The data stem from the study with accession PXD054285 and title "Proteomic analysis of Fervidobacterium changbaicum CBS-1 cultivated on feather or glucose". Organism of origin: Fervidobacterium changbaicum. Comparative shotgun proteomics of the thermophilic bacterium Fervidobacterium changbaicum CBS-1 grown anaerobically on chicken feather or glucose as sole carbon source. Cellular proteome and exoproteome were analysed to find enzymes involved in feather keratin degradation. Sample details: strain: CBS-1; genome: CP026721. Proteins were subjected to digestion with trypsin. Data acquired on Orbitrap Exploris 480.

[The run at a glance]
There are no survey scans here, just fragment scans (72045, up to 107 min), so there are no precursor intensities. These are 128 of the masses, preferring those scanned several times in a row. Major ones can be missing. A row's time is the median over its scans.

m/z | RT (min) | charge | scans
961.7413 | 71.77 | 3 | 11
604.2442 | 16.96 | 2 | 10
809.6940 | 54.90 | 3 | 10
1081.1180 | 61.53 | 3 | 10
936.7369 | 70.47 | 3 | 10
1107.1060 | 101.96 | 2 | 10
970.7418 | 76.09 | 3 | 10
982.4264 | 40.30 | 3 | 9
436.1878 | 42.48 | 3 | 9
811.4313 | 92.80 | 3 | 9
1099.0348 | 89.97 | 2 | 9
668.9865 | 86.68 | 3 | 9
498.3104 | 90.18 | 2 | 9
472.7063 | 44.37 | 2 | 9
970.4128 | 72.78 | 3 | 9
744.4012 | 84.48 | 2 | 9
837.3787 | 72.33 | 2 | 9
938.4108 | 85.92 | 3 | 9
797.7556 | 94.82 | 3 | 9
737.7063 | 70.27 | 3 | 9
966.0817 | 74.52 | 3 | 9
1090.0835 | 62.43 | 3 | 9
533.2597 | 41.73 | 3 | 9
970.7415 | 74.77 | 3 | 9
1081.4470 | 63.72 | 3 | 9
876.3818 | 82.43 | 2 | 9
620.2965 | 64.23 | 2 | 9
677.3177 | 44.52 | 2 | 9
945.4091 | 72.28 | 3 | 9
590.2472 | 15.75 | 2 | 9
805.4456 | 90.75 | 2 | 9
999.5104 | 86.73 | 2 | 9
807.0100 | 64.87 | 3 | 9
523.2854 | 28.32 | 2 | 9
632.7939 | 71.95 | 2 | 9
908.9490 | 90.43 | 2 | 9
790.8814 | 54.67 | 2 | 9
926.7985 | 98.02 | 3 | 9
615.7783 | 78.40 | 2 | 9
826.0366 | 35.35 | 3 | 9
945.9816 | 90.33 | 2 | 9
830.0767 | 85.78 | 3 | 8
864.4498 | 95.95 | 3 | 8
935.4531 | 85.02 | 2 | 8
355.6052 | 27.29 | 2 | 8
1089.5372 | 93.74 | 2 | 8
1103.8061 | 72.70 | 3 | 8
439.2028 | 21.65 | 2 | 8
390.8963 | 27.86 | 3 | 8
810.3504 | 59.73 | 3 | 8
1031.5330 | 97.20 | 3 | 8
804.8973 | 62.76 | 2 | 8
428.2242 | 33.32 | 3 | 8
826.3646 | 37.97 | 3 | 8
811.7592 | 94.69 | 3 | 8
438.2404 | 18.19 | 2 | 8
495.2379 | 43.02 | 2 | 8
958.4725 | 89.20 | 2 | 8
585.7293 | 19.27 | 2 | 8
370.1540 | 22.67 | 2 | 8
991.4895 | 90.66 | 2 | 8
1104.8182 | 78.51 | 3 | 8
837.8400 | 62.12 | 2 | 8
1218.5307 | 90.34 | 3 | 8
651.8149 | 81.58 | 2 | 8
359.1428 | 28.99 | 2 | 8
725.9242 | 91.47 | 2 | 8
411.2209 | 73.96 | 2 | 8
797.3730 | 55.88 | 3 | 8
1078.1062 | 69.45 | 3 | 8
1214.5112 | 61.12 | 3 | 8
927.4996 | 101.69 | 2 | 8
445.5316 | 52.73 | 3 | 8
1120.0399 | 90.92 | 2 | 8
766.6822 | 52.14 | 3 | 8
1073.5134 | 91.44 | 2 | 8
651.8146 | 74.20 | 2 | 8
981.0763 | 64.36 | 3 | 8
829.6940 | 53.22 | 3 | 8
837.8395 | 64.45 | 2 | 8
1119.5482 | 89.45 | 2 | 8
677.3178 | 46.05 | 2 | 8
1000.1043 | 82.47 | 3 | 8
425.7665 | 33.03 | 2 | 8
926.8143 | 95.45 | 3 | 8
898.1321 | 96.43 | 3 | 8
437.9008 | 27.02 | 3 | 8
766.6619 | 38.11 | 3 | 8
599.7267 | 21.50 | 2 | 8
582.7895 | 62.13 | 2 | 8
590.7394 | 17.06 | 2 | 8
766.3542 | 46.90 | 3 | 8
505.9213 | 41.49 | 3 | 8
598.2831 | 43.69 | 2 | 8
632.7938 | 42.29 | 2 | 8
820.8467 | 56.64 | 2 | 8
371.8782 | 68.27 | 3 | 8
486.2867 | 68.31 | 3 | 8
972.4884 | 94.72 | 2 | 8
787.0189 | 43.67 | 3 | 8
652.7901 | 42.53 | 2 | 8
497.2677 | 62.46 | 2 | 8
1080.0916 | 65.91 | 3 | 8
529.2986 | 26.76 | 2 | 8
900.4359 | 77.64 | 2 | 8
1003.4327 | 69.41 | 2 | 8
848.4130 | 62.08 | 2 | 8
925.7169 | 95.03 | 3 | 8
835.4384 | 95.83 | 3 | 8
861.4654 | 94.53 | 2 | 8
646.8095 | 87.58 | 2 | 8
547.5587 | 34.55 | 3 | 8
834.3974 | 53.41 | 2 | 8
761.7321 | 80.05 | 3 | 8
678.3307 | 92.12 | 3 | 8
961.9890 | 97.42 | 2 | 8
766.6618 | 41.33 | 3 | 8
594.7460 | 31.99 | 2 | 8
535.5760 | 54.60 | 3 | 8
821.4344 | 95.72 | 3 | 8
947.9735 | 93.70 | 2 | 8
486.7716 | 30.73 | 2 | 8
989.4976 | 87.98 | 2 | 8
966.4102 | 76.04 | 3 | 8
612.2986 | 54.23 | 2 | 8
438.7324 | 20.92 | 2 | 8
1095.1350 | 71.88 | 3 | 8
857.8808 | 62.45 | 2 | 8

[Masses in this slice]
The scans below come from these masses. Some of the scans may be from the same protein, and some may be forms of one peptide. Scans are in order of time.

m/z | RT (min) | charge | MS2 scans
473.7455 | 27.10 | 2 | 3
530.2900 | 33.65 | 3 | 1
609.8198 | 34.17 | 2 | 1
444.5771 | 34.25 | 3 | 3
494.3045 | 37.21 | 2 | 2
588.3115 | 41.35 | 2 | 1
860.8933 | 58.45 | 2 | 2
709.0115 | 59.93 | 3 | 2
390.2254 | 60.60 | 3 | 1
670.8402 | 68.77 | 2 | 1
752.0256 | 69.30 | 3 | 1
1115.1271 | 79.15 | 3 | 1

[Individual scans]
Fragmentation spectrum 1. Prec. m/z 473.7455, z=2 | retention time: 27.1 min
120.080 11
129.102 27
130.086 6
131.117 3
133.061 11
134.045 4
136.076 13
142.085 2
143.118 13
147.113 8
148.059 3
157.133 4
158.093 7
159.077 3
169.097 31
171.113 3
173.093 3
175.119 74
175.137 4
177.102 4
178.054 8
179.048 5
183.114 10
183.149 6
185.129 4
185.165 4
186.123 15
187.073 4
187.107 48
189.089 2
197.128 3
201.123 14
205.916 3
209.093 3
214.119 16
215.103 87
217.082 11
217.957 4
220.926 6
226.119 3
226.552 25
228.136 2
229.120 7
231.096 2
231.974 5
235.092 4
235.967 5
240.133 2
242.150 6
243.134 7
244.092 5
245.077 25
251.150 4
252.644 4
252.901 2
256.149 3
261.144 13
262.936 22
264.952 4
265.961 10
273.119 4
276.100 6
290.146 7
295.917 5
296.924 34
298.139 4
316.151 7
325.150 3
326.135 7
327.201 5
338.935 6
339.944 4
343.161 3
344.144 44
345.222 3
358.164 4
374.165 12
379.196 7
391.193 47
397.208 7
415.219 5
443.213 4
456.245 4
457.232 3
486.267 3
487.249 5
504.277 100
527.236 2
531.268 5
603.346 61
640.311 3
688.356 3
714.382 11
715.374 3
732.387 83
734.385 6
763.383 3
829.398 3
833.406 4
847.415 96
Candidate sequences:
1. VDEVITDR | confident
Protein: M42 family peptidase (CBS1_04250, A0ABX5QRI4)
Fragment annotation:
504.28	y4
847.42	y7
215.10	b2
732.39	y6
175.12	y1
603.35	y5
187.11	a2
391.19	y3
344.14	b3
245.08	int(DE)
201.12	int(EV-28)
374.17	y3-17
217.08	int(TD)
714.38	y6-18
290.15	y2
326.14	b3-18
229.12	int(EV)
316.15	a3
158.09	y1-17
487.25	y4-17
415.22	a4
273.12	y2-17
443.21	b4
252.64	y4(2+)
486.27	y4-18
829.40	y7-18
457.23	int(DEVI)
189.09	int(TD-28)

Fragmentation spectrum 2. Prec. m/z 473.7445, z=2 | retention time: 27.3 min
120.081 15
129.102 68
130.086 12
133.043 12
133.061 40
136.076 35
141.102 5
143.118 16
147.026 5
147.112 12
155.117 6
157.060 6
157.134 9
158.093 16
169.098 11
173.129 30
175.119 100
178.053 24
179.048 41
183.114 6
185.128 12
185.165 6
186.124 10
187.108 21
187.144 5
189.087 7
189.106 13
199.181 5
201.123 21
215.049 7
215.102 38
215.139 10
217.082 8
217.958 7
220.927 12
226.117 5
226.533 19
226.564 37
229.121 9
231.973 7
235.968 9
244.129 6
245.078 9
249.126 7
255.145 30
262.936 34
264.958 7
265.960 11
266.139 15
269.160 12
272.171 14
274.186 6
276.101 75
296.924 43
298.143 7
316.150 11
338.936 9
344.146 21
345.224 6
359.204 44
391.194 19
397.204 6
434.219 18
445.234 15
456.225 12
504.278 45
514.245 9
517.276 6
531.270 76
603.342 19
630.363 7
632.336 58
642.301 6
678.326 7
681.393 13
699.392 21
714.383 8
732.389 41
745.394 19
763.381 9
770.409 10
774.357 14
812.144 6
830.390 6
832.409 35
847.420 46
The same precursor as scan 1 and at about the same time. The peaks in common include scan 1's b2, b3, y1, y3, y4, y5, y6 and y7.
Candidate sequences:
1. VDEVITDR | confident
Protein: M42 family peptidase (CBS1_04250, A0ABX5QRI4)
Fragment annotation:
175.12	y1
847.42	y7
504.28	y4
732.39	y6
215.10	b2
187.11	a2
344.15	b3
603.34	y5
391.19	y3
158.09	y1-17
316.15	a3
714.38	y6-18
830.39	y7-17
244.13	y4-17(2+)

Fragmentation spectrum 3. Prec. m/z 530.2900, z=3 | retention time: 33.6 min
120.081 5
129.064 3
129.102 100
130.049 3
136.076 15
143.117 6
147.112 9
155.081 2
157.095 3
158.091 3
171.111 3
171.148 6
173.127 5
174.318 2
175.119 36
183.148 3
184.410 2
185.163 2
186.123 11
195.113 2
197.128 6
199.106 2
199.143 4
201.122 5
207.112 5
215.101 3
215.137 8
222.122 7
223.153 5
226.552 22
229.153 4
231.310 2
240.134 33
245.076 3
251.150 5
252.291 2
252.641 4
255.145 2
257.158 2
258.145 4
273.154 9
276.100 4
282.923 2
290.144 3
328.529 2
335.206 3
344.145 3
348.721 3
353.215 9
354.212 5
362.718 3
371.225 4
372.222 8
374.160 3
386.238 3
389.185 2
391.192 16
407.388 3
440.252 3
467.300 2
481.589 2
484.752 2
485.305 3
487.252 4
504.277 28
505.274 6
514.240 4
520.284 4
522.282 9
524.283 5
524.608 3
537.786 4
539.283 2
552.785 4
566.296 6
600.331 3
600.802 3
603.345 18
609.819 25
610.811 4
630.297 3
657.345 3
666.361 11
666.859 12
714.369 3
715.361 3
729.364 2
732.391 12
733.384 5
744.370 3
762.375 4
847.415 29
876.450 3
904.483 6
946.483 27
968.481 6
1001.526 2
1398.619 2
Relative to scan 1, this peptide measures about 642.37 Da heavier. The peaks in common include that scan's y1, y2, y3, y4, y4(2+), y5, y6 and y7.
Candidate sequences:
1. EKISGKVDEVITDR | confident
Protein: M42 family peptidase (CBS1_04250, A0ABX5QRI4)
Fragment annotation:
175.12	y1
240.13	b2-18
847.42	y7
504.28	y4
946.48	y8
609.82	y11(2+)
603.35	y5
391.19	y3
732.39	y6
666.86	y12(2+) M+1
186.12	int(GK)
666.36	y12(2+)
273.15	int(SGK)
353.22	b3-18
215.14	int(IT)
372.22	int(SGKV)
197.13	int(IT-18)
201.12	int(IS)
524.28	prec-18(3+)
173.13	int(IS-28)
371.23	b3
487.25	y4-17
252.64	y4(2+)
258.15	b2
440.25	b4-18
158.09	y1-17
290.14	y2
386.24	int(KISG)
215.10	int(VD)
362.72	b7-18(2+)
715.36	y6-17
245.08	int(DE)
344.15	int(VDE)
524.61	prec-17(3+)
484.75	b9-18(2+)
255.15	int(SGK-18)

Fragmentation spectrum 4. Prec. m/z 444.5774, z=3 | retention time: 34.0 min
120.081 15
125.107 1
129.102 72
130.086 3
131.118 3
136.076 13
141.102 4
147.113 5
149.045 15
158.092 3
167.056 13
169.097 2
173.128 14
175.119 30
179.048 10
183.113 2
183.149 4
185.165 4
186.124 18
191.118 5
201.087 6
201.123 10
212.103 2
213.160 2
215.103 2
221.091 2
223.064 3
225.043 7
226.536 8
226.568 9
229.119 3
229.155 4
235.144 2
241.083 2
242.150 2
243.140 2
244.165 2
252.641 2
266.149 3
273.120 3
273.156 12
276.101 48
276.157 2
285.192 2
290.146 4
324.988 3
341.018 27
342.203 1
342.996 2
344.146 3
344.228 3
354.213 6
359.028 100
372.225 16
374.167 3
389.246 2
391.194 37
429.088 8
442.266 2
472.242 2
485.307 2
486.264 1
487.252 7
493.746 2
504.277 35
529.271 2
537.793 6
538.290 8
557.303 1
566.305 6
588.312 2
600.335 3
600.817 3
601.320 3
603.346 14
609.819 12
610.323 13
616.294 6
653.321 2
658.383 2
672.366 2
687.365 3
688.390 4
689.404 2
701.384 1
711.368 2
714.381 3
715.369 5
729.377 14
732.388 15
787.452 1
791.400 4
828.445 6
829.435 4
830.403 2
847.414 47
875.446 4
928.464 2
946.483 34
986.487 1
Against scan 3, the neutral mass is about 257.14 Da lighter. Shared peaks include that scan's y3, y4, y4(2+), y5, y6, y7, y8 and y11(2+). Shifted by that mass, divided by the ion's charge: that scan's y12(2+) to 537.79 (y9(2+) here).
Candidate sequences:
1. ISGKVDEVITDR | confident
Protein: M42 family peptidase (CBS1_04250, A0ABX5QRI4)
Fragment annotation:
847.41	y7
391.19	y3
504.28	y4
946.48	y8
175.12	y1
372.23	int(SGKV)
732.39	y6
173.13	a2
603.35	y5
729.38	b7
610.32	y11(2+) M+1
273.16	int(SGK)
609.82	y11(2+)
201.12	b2
538.29	y9(2+) M+1
487.25	y4-17
537.79	y9(2+)
566.31	y10(2+)
828.45	b8
290.15	y2
374.17	y3-17
158.09	y1-17
714.38	y6-18
601.32	y11-18(2+) M+1
600.34	b6
344.15	int(VDE)
600.82	y11-18(2+)
273.12	y2-17
183.11	b2-18
285.19	int(GKV)
252.64	y4(2+)
485.31	b5
928.46	y8-18
472.24	int(KVDE)
711.37	b7-18
486.26	y4-18
701.38	a7
557.30	y10-18(2+)
342.20	int(EVI)

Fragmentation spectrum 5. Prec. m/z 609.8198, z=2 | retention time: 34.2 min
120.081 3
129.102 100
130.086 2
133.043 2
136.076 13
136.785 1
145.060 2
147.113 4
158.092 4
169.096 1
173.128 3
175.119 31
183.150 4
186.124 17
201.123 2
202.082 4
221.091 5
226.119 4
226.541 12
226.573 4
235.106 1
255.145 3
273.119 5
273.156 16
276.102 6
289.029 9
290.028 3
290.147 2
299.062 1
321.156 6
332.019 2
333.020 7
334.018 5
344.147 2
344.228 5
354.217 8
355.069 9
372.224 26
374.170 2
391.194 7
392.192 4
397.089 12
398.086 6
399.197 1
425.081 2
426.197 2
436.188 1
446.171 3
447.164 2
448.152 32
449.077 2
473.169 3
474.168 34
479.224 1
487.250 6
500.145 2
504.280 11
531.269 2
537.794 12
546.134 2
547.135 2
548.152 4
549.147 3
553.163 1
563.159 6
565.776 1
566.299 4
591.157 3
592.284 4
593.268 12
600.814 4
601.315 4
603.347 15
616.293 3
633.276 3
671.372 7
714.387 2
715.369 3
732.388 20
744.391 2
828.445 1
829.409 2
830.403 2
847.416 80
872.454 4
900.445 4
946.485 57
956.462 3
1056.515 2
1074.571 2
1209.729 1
Compared with scan 4, this peptide measures about 113.09 Da lighter. Shared peaks include that scan's y3, y4, y5, y6, y7, y8, y9(2+) and y10(2+). Moved by the same mass: scan 4's b5 to 372.22 (b4 here), b6 to 487.25 (b5 here), b7 to 616.29 (b6 here), b8 to 715.37 (b7 here).
Candidate sequences:
1. SGKVDEVITDR | confident
Protein: M42 family peptidase (CBS1_04250, A0ABX5QRI4)
Fragment annotation:
847.42	y7
946.49	y8
175.12	y1
372.22	b4
732.39	y6
186.12	int(GK)
273.16	b3
603.35	y5
537.79	y9(2+)
504.28	y4
354.22	b4-18
391.19	y3
487.25	b5
273.12	y2-17
344.23	a4
158.09	y1-17
601.32	prec-17(2+)
566.30	y10(2+)
600.81	prec-18(2+)
255.15	b3-18
616.29	b6
715.37	b7
344.15	int(VDE)
290.15	y2
1074.57	y9
829.41	y7-18
145.06	b2
714.39	y6-18
374.17	y3-17
828.45	b8

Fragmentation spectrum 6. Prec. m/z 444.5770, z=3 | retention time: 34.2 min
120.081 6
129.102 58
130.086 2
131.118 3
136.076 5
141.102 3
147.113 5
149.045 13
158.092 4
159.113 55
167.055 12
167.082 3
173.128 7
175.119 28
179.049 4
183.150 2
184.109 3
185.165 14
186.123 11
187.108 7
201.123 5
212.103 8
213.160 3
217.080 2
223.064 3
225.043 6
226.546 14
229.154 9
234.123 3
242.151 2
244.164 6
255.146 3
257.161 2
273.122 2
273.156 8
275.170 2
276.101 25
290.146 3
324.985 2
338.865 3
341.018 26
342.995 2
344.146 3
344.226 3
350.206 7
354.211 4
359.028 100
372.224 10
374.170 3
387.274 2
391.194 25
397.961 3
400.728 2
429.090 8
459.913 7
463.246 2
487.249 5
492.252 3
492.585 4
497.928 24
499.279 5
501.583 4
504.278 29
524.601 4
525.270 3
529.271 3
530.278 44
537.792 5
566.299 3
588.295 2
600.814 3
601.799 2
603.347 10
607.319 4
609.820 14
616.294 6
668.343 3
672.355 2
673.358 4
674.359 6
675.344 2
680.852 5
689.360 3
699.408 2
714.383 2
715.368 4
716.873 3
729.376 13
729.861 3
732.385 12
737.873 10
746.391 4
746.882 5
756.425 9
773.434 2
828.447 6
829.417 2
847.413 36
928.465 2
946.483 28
Same precursor as scan 4 and at about the same time. The peaks in common include that scan's y4, y5, y6, y7, y8, y9(2+), y10(2+) and y11(2+).
Candidate sequences:
1. ISGKVDEVITDR | confident
Protein: M42 family peptidase (CBS1_04250, A0ABX5QRI4)
Fragment annotation:
847.41	y7
504.28	y4
175.12	y1
946.48	y8
391.19	y3
609.82	y11(2+)
729.38	b7
732.39	y6
372.22	int(SGKV)
603.35	y5
273.16	int(SGK)
173.13	a2
828.45	b8
201.12	b2
487.25	y4-17
537.79	y9(2+)
715.37	y6-17
158.09	y1-17
290.15	y2
566.30	y10(2+)
255.15	int(SGK-18)
344.15	int(VDE)
600.81	y11-18(2+)
374.17	y3-17
714.38	y6-18
273.12	y2-17
928.47	y8-18

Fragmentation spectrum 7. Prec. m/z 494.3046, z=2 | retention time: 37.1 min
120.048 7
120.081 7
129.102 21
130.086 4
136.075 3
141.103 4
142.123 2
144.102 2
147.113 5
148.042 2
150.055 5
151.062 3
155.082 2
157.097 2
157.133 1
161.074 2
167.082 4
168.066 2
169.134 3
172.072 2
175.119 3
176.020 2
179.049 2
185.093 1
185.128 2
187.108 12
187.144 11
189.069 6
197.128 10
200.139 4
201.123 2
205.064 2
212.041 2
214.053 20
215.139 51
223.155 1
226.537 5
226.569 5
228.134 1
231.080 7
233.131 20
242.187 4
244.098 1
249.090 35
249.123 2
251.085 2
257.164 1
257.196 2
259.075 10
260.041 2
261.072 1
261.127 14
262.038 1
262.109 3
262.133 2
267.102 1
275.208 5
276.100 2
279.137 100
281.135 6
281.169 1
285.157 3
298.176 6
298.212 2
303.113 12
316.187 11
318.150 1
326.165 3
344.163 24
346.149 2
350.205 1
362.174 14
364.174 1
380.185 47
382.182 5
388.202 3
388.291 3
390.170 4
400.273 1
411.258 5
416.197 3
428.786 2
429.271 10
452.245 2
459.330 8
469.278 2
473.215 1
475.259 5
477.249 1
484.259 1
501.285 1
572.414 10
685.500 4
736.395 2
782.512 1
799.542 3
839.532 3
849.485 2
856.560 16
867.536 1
Candidate sequences:
1. MGNLIALKK | fairly confident
Protein: M42 family peptidase (CBS1_04250, A0ABX5QRI4)
Fragment annotation:
129.10	y1-18
856.56	y8
303.11	b3
572.41	y5
459.33	y4
189.07	b2
275.21	y2
147.11	y1
685.50	y6
130.09	y1-17
799.54	y7
416.20	b4
388.29	y3
388.20	a4
839.53	y8-17
161.07	a2
428.79	y8(2+)
257.20	y2-18
782.51	y7-17
400.27	y7(2+)

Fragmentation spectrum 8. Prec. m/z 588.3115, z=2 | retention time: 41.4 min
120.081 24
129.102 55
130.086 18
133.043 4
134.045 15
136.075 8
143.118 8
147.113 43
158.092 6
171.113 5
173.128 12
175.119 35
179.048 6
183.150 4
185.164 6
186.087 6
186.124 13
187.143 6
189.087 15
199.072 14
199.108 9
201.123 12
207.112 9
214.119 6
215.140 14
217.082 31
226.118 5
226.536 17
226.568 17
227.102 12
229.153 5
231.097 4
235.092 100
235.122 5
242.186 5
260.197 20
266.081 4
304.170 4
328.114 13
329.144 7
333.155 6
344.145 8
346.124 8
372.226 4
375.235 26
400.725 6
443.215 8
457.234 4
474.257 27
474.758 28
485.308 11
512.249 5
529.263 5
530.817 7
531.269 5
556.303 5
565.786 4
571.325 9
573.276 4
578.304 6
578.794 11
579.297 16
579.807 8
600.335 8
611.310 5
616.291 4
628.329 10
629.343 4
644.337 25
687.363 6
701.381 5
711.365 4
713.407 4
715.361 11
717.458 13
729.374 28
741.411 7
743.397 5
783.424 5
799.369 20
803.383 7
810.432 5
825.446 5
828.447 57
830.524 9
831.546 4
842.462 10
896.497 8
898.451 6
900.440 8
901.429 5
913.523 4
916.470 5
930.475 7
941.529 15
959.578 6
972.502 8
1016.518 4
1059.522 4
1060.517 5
Compared with scan 6, the neutral mass is about 156.10 Da lighter. Shared peaks include that scan's b2, b7 and b8. Shifted by that mass: that scan's y2 to 134.05 (y1 here), y3 to 235.09 (y2 here).
Candidate sequences:
1. ISGKVDEVITD | confident
Protein: M42 family peptidase (CBS1_04250, A0ABX5QRI4)
Fragment annotation:
235.09	y2
828.45	b8
217.08	y2-18
729.37	b7
941.53	b9
134.05	y1
173.13	a2
201.12	b2
485.31	b5
344.15	int(VDE)
443.22	int(VDEV)
600.34	b6
810.43	b8-18
701.38	a7
711.37	b7-18
372.23	int(SGKV)

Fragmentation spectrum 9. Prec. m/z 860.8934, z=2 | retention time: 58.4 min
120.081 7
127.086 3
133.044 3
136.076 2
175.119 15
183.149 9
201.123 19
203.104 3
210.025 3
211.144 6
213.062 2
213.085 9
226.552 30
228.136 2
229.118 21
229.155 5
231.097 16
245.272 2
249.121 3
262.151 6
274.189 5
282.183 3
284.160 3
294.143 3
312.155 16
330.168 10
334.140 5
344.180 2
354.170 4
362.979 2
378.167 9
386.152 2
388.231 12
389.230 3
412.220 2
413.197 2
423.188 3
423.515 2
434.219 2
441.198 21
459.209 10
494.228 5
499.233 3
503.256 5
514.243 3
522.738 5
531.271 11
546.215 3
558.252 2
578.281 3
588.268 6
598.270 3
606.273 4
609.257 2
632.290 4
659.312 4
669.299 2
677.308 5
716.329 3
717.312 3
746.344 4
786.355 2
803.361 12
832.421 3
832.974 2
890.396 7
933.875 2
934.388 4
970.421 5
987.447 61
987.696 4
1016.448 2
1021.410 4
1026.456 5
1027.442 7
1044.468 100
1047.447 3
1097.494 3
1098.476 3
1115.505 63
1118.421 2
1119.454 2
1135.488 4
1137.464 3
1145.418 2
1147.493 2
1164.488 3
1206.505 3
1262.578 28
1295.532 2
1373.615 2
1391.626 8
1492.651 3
Candidate sequences:
1. DLTEFAGPSGNEDNVR | confident
Protein: M42 family peptidase (CBS1_04250, A0ABX5QRI4)
Fragment annotation:
1044.47	y10
1115.51	y11
987.45	y9
1262.58	y12
441.20	b4-18
229.12	b2
201.12	a2
231.10	int(TE)
312.16	b3-18
175.12	y1
803.36	y7
388.23	y3
330.17	b3
459.21	b4
213.09	int(TE-18)
378.17	int(TEF)
1391.63	y13
1027.44	y10-17
890.40	y8
120.08	Imm-F
588.27	b5-18
494.23	y9(2+)
522.74	y10(2+)
274.19	y2
970.42	y9-17
1026.46	y10-18
503.26	y4
677.31	b6
746.34	y6
659.31	b6-18
632.29	y5
606.27	b5
578.28	a5
203.10	int(TE-28)
1492.65	y14
1098.48	y11-17
716.33	b7-18
1097.49	y11-18
1373.62	y13-18
558.25	y11(2+)
344.18	int(LTE)

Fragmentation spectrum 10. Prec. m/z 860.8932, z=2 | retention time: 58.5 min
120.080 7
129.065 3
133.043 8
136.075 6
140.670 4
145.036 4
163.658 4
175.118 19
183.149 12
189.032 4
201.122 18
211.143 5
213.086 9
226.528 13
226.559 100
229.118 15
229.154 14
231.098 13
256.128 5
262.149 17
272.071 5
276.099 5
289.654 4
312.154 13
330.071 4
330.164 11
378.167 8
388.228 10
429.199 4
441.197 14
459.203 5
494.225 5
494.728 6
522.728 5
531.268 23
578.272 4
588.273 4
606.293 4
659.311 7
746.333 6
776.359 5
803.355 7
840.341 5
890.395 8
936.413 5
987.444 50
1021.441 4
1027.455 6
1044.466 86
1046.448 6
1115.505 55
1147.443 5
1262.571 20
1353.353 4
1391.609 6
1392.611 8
The same precursor as scan 9 and at about the same time. The peaks in common include scan 9's y7, y8, y9, y9(2+), y10, y11, y12 and y13.
Candidate sequences:
1. DLTEFAGPSGNEDNVR | confident
Protein: M42 family peptidase (CBS1_04250, A0ABX5QRI4)
Fragment annotation:
1044.47	y10
1115.51	y11
987.44	y9
1262.57	y12
175.12	y1
201.12	a2
229.12	b2
441.20	b4-18
312.15	b3-18
231.10	int(TE)
330.16	b3
388.23	y3
213.09	int(TE-18)
378.17	int(TEF)
1392.61	y13 M+1
890.40	y8
120.08	Imm-F
803.36	y7
746.33	y6
494.73	y9(2+) M+1
1391.61	y13
494.23	y9(2+)
459.20	b4
129.07	int(AG)

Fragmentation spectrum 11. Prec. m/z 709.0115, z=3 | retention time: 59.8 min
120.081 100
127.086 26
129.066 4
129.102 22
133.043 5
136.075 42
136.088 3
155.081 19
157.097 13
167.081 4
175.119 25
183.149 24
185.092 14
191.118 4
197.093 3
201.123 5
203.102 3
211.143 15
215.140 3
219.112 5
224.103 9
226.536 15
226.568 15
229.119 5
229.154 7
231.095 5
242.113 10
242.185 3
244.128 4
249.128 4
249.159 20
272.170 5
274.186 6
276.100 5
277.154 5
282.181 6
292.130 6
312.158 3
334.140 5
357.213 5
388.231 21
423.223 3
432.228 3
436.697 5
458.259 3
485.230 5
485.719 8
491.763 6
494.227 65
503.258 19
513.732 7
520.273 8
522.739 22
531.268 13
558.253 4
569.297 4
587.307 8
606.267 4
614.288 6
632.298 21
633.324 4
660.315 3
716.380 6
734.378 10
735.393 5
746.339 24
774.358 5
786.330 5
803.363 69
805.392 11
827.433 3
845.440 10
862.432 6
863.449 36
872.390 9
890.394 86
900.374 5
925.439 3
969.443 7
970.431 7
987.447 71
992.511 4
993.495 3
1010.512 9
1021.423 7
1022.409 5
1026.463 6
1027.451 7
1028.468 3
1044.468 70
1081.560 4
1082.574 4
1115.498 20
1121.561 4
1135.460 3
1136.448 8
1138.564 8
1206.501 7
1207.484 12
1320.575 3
Against scan 9, this peptide measures about 404.24 Da heavier. The peaks in common include that scan's y7, y8, y9, y9(2+), y10, y10(2+), y11 and y11(2+). Shifted by that mass: scan 9's b4 to 863.45 (b7 here), b5 to 1010.51 (b8 here), b6 to 1081.56 (b9 here).
Candidate sequences:
1. YLKDLTEFAGPSGNEDNVR | confident
Protein: M42 family peptidase (CBS1_04250, A0ABX5QRI4)
Fragment annotation:
120.08	Imm-F
890.39	y8
987.45	y9
1044.47	y10
803.36	y7
494.23	y9(2+)
136.08	Imm-Y
863.45	b7
127.09	int(GP-28)
175.12	y1
746.34	y6
522.74	y10(2+)
388.23	y3
632.30	y5
1115.50	y11
249.16	a2
503.26	y4
155.08	int(GP)
185.09	int(PS)
157.10	int(PS-28)
845.44	b7-18
242.11	int(GPS)
872.39	y8-18
1010.51	b8
224.10	int(GPS-18)
520.27	b4
485.72	y9-17(2+)
1138.56	b10
1027.45	y10-17
969.44	y9-18
513.73	y10-18(2+)
970.43	y9-17
274.19	y2
1026.46	y10-18
614.29	y5-18
201.12	int(DL-28)
231.10	int(TE)
277.15	b2
436.70	y8-18(2+)
357.21	int(LKD)
229.12	int(DL)
485.23	y9-18(2+)
219.11	int(FA)
786.33	y7-17
244.13	int(KD)
191.12	int(FA-28)
992.51	b8-18
129.07	int(AG)
1081.56	b9
1121.56	b10-17
558.25	y11(2+)
167.08	int(PS-18)
432.23	b7(2+)
423.22	b7-18(2+)
203.10	int(TE-28)
215.14	int(LT)
242.19	int(LK)
458.26	int(KDLT)
993.50	b8-17

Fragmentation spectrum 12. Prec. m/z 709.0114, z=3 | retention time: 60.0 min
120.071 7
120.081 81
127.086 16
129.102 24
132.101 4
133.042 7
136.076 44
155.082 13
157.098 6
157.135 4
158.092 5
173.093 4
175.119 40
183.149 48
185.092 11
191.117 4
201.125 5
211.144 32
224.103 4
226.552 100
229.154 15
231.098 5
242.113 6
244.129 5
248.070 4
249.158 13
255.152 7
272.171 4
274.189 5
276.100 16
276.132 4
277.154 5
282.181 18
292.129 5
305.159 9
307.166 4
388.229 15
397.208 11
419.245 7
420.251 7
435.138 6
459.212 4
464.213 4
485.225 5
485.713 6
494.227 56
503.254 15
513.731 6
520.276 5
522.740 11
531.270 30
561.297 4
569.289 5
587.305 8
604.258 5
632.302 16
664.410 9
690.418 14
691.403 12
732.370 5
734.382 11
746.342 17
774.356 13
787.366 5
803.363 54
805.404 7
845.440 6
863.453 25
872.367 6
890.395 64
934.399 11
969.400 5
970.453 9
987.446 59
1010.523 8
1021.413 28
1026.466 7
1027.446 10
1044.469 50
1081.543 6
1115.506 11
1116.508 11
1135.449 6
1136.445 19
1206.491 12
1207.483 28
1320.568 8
Same precursor as scan 11 and at about the same time. The peaks in common include that scan's y6, y7, y8, y9, y9(2+), y10, y10(2+) and y11.
Candidate sequences:
1. YLKDLTEFAGPSGNEDNVR | confident
Protein: M42 family peptidase (CBS1_04250, A0ABX5QRI4)
Fragment annotation:
120.08	Imm-F
890.40	y8
987.45	y9
494.23	y9(2+)
803.36	y7
1044.47	y10
136.08	Imm-Y
175.12	y1
863.45	b7
746.34	y6
127.09	int(GP-28)
632.30	y5
388.23	y3
503.25	y4
249.16	a2
155.08	int(GP)
1116.51	y11 M+1
185.09	int(PS)
522.74	y10(2+)
1115.51	y11
1027.45	y10-17
1010.52	b8
1026.47	y10-18
513.73	y10-18(2+)
242.11	int(GPS)
157.10	int(PS-28)
485.71	y9-17(2+)
1081.54	b9
845.44	b7-18
520.28	b4
231.10	int(TE)
274.19	y2
485.23	y9-18(2+)
277.15	b2
244.13	int(KD)
158.09	y1-17
276.13	int(FAG)
224.10	int(GPS-18)

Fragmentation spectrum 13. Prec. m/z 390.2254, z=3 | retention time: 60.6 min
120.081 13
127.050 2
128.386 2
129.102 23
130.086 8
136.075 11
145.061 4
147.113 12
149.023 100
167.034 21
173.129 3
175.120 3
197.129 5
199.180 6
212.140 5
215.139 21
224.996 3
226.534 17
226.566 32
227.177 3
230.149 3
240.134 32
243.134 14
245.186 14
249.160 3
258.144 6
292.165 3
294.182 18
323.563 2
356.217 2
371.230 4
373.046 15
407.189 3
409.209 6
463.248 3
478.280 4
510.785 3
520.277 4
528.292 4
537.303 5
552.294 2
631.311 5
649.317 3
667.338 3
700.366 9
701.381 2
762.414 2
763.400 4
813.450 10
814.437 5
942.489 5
Candidate sequences:
1. ILELYKDFK | confident
Protein: Tetratricopeptide repeat-containing protein (CBS1_09350, A0ABX5QTY9)
Fragment annotation:
129.10	y1-18
294.18	y2
120.08	Imm-F
147.11	y1
136.08	Imm-Y
813.45	y6
700.37	y5
130.09	y1-17
409.21	y3
199.18	a2
537.30	y4
942.49	y7
520.28	y4-17
528.29	y8(2+)
227.18	b2
407.19	int(YKD)
356.22	b3

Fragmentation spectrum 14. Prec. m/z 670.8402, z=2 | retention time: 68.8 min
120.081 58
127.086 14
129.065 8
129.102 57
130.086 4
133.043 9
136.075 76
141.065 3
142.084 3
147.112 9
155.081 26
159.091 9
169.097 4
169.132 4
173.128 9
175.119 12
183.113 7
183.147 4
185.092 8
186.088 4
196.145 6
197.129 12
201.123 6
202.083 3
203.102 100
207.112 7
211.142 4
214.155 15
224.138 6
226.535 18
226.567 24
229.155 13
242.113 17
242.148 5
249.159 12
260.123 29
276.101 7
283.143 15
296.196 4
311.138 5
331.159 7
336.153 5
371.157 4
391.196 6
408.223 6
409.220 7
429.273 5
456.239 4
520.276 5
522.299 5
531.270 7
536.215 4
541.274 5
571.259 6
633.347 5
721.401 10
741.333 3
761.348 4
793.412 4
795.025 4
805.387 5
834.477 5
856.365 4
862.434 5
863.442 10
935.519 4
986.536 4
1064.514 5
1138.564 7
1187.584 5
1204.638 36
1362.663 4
Relative to scan 12, this peptide measures about 784.35 Da lighter. Recurring here: that scan's b4 and b7. Shifted by that mass: that scan's y9 to 203.10 (y2 here), y10 to 260.12 (y3 here), y11 to 331.16 (y4 here).
Candidate sequences:
1. YLKDLTEFAGPS | confident
Protein: M42 family peptidase (CBS1_04250, A0ABX5QRI4)
Fragment annotation:
203.10	y2
136.08	Imm-Y
120.08	Imm-F
260.12	y3
155.08	int(GP)
242.11	y3-18
127.09	int(GP-28)
249.16	a2
863.44	b7
185.09	y2-18
129.07	int(AG)
331.16	y4
1138.56	b10
1064.51	y10
541.27	b9(2+)
520.28	b4
633.35	b5

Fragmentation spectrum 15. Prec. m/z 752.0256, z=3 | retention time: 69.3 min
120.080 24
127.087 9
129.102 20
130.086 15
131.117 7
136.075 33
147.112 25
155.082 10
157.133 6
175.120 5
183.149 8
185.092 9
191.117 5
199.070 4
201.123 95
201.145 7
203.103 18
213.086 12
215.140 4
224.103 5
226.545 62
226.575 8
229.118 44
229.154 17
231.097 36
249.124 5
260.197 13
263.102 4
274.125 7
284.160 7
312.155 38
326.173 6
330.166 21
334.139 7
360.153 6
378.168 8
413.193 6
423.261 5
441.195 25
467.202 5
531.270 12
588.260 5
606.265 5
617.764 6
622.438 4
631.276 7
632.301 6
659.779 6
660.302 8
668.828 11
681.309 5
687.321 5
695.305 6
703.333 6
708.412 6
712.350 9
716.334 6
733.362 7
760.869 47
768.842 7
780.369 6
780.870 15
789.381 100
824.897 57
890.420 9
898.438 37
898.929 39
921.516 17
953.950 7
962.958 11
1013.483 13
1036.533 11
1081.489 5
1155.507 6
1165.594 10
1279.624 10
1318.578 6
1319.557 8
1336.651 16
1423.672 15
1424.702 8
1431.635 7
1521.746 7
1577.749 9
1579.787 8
Compared with scan 9, the neutral mass is about 533.28 Da heavier. Recurring here: that scan's b2, b3 and b5. Moved by the same mass: scan 9's y1 to 708.41 (y5 here), y3 to 921.52 (y7 here), y4 to 1036.53 (y8 here), y5 to 1165.59 (y9 here), y6 to 1279.62 (y10 here).
Candidate sequences:
1. DLTEFAGPSGNEDNVREYIK | confident
Protein: M42 family peptidase (CBS1_04250, A0ABX5QRI4)
Fragment annotation:
789.38	y14(2+)
201.12	a2
824.90	y15(2+)
760.87	y13(2+)
229.12	b2
312.16	b3-18
898.44	y16(2+)
231.10	int(TE)
136.08	Imm-Y
147.11	y1
441.20	b4-18
120.08	Imm-F
330.17	b3
129.10	y1-18
203.10	int(TE-28)
921.52	y7
1336.65	y11
780.87	y14-17(2+)
1423.67	y12
130.09	y1-17
260.20	y2
1013.48	y18(2+)
213.09	int(TE-18)
962.96	y17(2+)
1036.53	y8
668.83	y11(2+)
1165.59	y9
155.08	int(GP)
1279.62	y10
127.09	int(GP-28)
1577.75	y14
185.09	int(PS)
712.35	y12(2+)
378.17	int(TEF)
953.95	y17-18(2+)
780.37	y14-18(2+)
708.41	y5
360.15	int(TEF-18)
703.33	y12-18(2+)
716.33	b7-18
423.26	y3
588.26	b5-18
606.27	b5
215.14	int(LT)

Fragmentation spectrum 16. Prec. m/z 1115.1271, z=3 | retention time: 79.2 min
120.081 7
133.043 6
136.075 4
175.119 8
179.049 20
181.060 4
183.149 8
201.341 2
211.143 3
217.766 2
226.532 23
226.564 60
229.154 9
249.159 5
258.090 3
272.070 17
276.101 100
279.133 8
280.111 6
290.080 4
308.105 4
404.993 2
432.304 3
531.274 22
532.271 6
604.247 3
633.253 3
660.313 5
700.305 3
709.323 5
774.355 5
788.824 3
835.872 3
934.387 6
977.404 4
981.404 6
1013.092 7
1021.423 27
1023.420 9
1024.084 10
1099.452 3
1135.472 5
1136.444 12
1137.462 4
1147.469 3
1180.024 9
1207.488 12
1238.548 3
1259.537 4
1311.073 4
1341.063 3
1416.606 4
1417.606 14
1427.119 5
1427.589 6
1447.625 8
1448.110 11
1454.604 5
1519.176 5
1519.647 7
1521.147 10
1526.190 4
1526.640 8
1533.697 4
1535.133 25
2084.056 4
Candidate sequences: no reliable match

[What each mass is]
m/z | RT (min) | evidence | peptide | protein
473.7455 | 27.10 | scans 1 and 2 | VDEVITDR | M42 family peptidase (A0ABX5QRI4)
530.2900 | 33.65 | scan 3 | EKISGKVDEVITDR | M42 family peptidase (A0ABX5QRI4)
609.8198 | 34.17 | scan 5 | SGKVDEVITDR | M42 family peptidase (A0ABX5QRI4)
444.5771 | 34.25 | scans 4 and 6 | ISGKVDEVITDR | M42 family peptidase (A0ABX5QRI4)
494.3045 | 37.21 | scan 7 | MGNLIALKK | M42 family peptidase (A0ABX5QRI4)
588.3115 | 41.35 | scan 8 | ISGKVDEVITD | M42 family peptidase (A0ABX5QRI4)
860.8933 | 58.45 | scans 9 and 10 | DLTEFAGPSGNEDNVR | M42 family peptidase (A0ABX5QRI4)
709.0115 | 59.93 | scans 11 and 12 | YLKDLTEFAGPSGNEDNVR | M42 family peptidase (A0ABX5QRI4)
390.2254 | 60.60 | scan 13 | ILELYKDFK | Tetratricopeptide repeat-containing protein (A0ABX5QTY9)
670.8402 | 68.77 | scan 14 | YLKDLTEFAGPS | M42 family peptidase (A0ABX5QRI4)
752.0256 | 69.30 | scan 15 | DLTEFAGPSGNEDNVREYIK | M42 family peptidase (A0ABX5QRI4)
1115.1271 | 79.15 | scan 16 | unknown | -

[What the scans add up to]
- Scans 1, 2, 3, 4, 5, 6, 7, 8, 9, 10, 11, 12, 14 and 15: 10 peptides of M42 family peptidase (CBS1_04250, A0ABX5QRI4). These scans cover residues 4-49 of its 335 residues.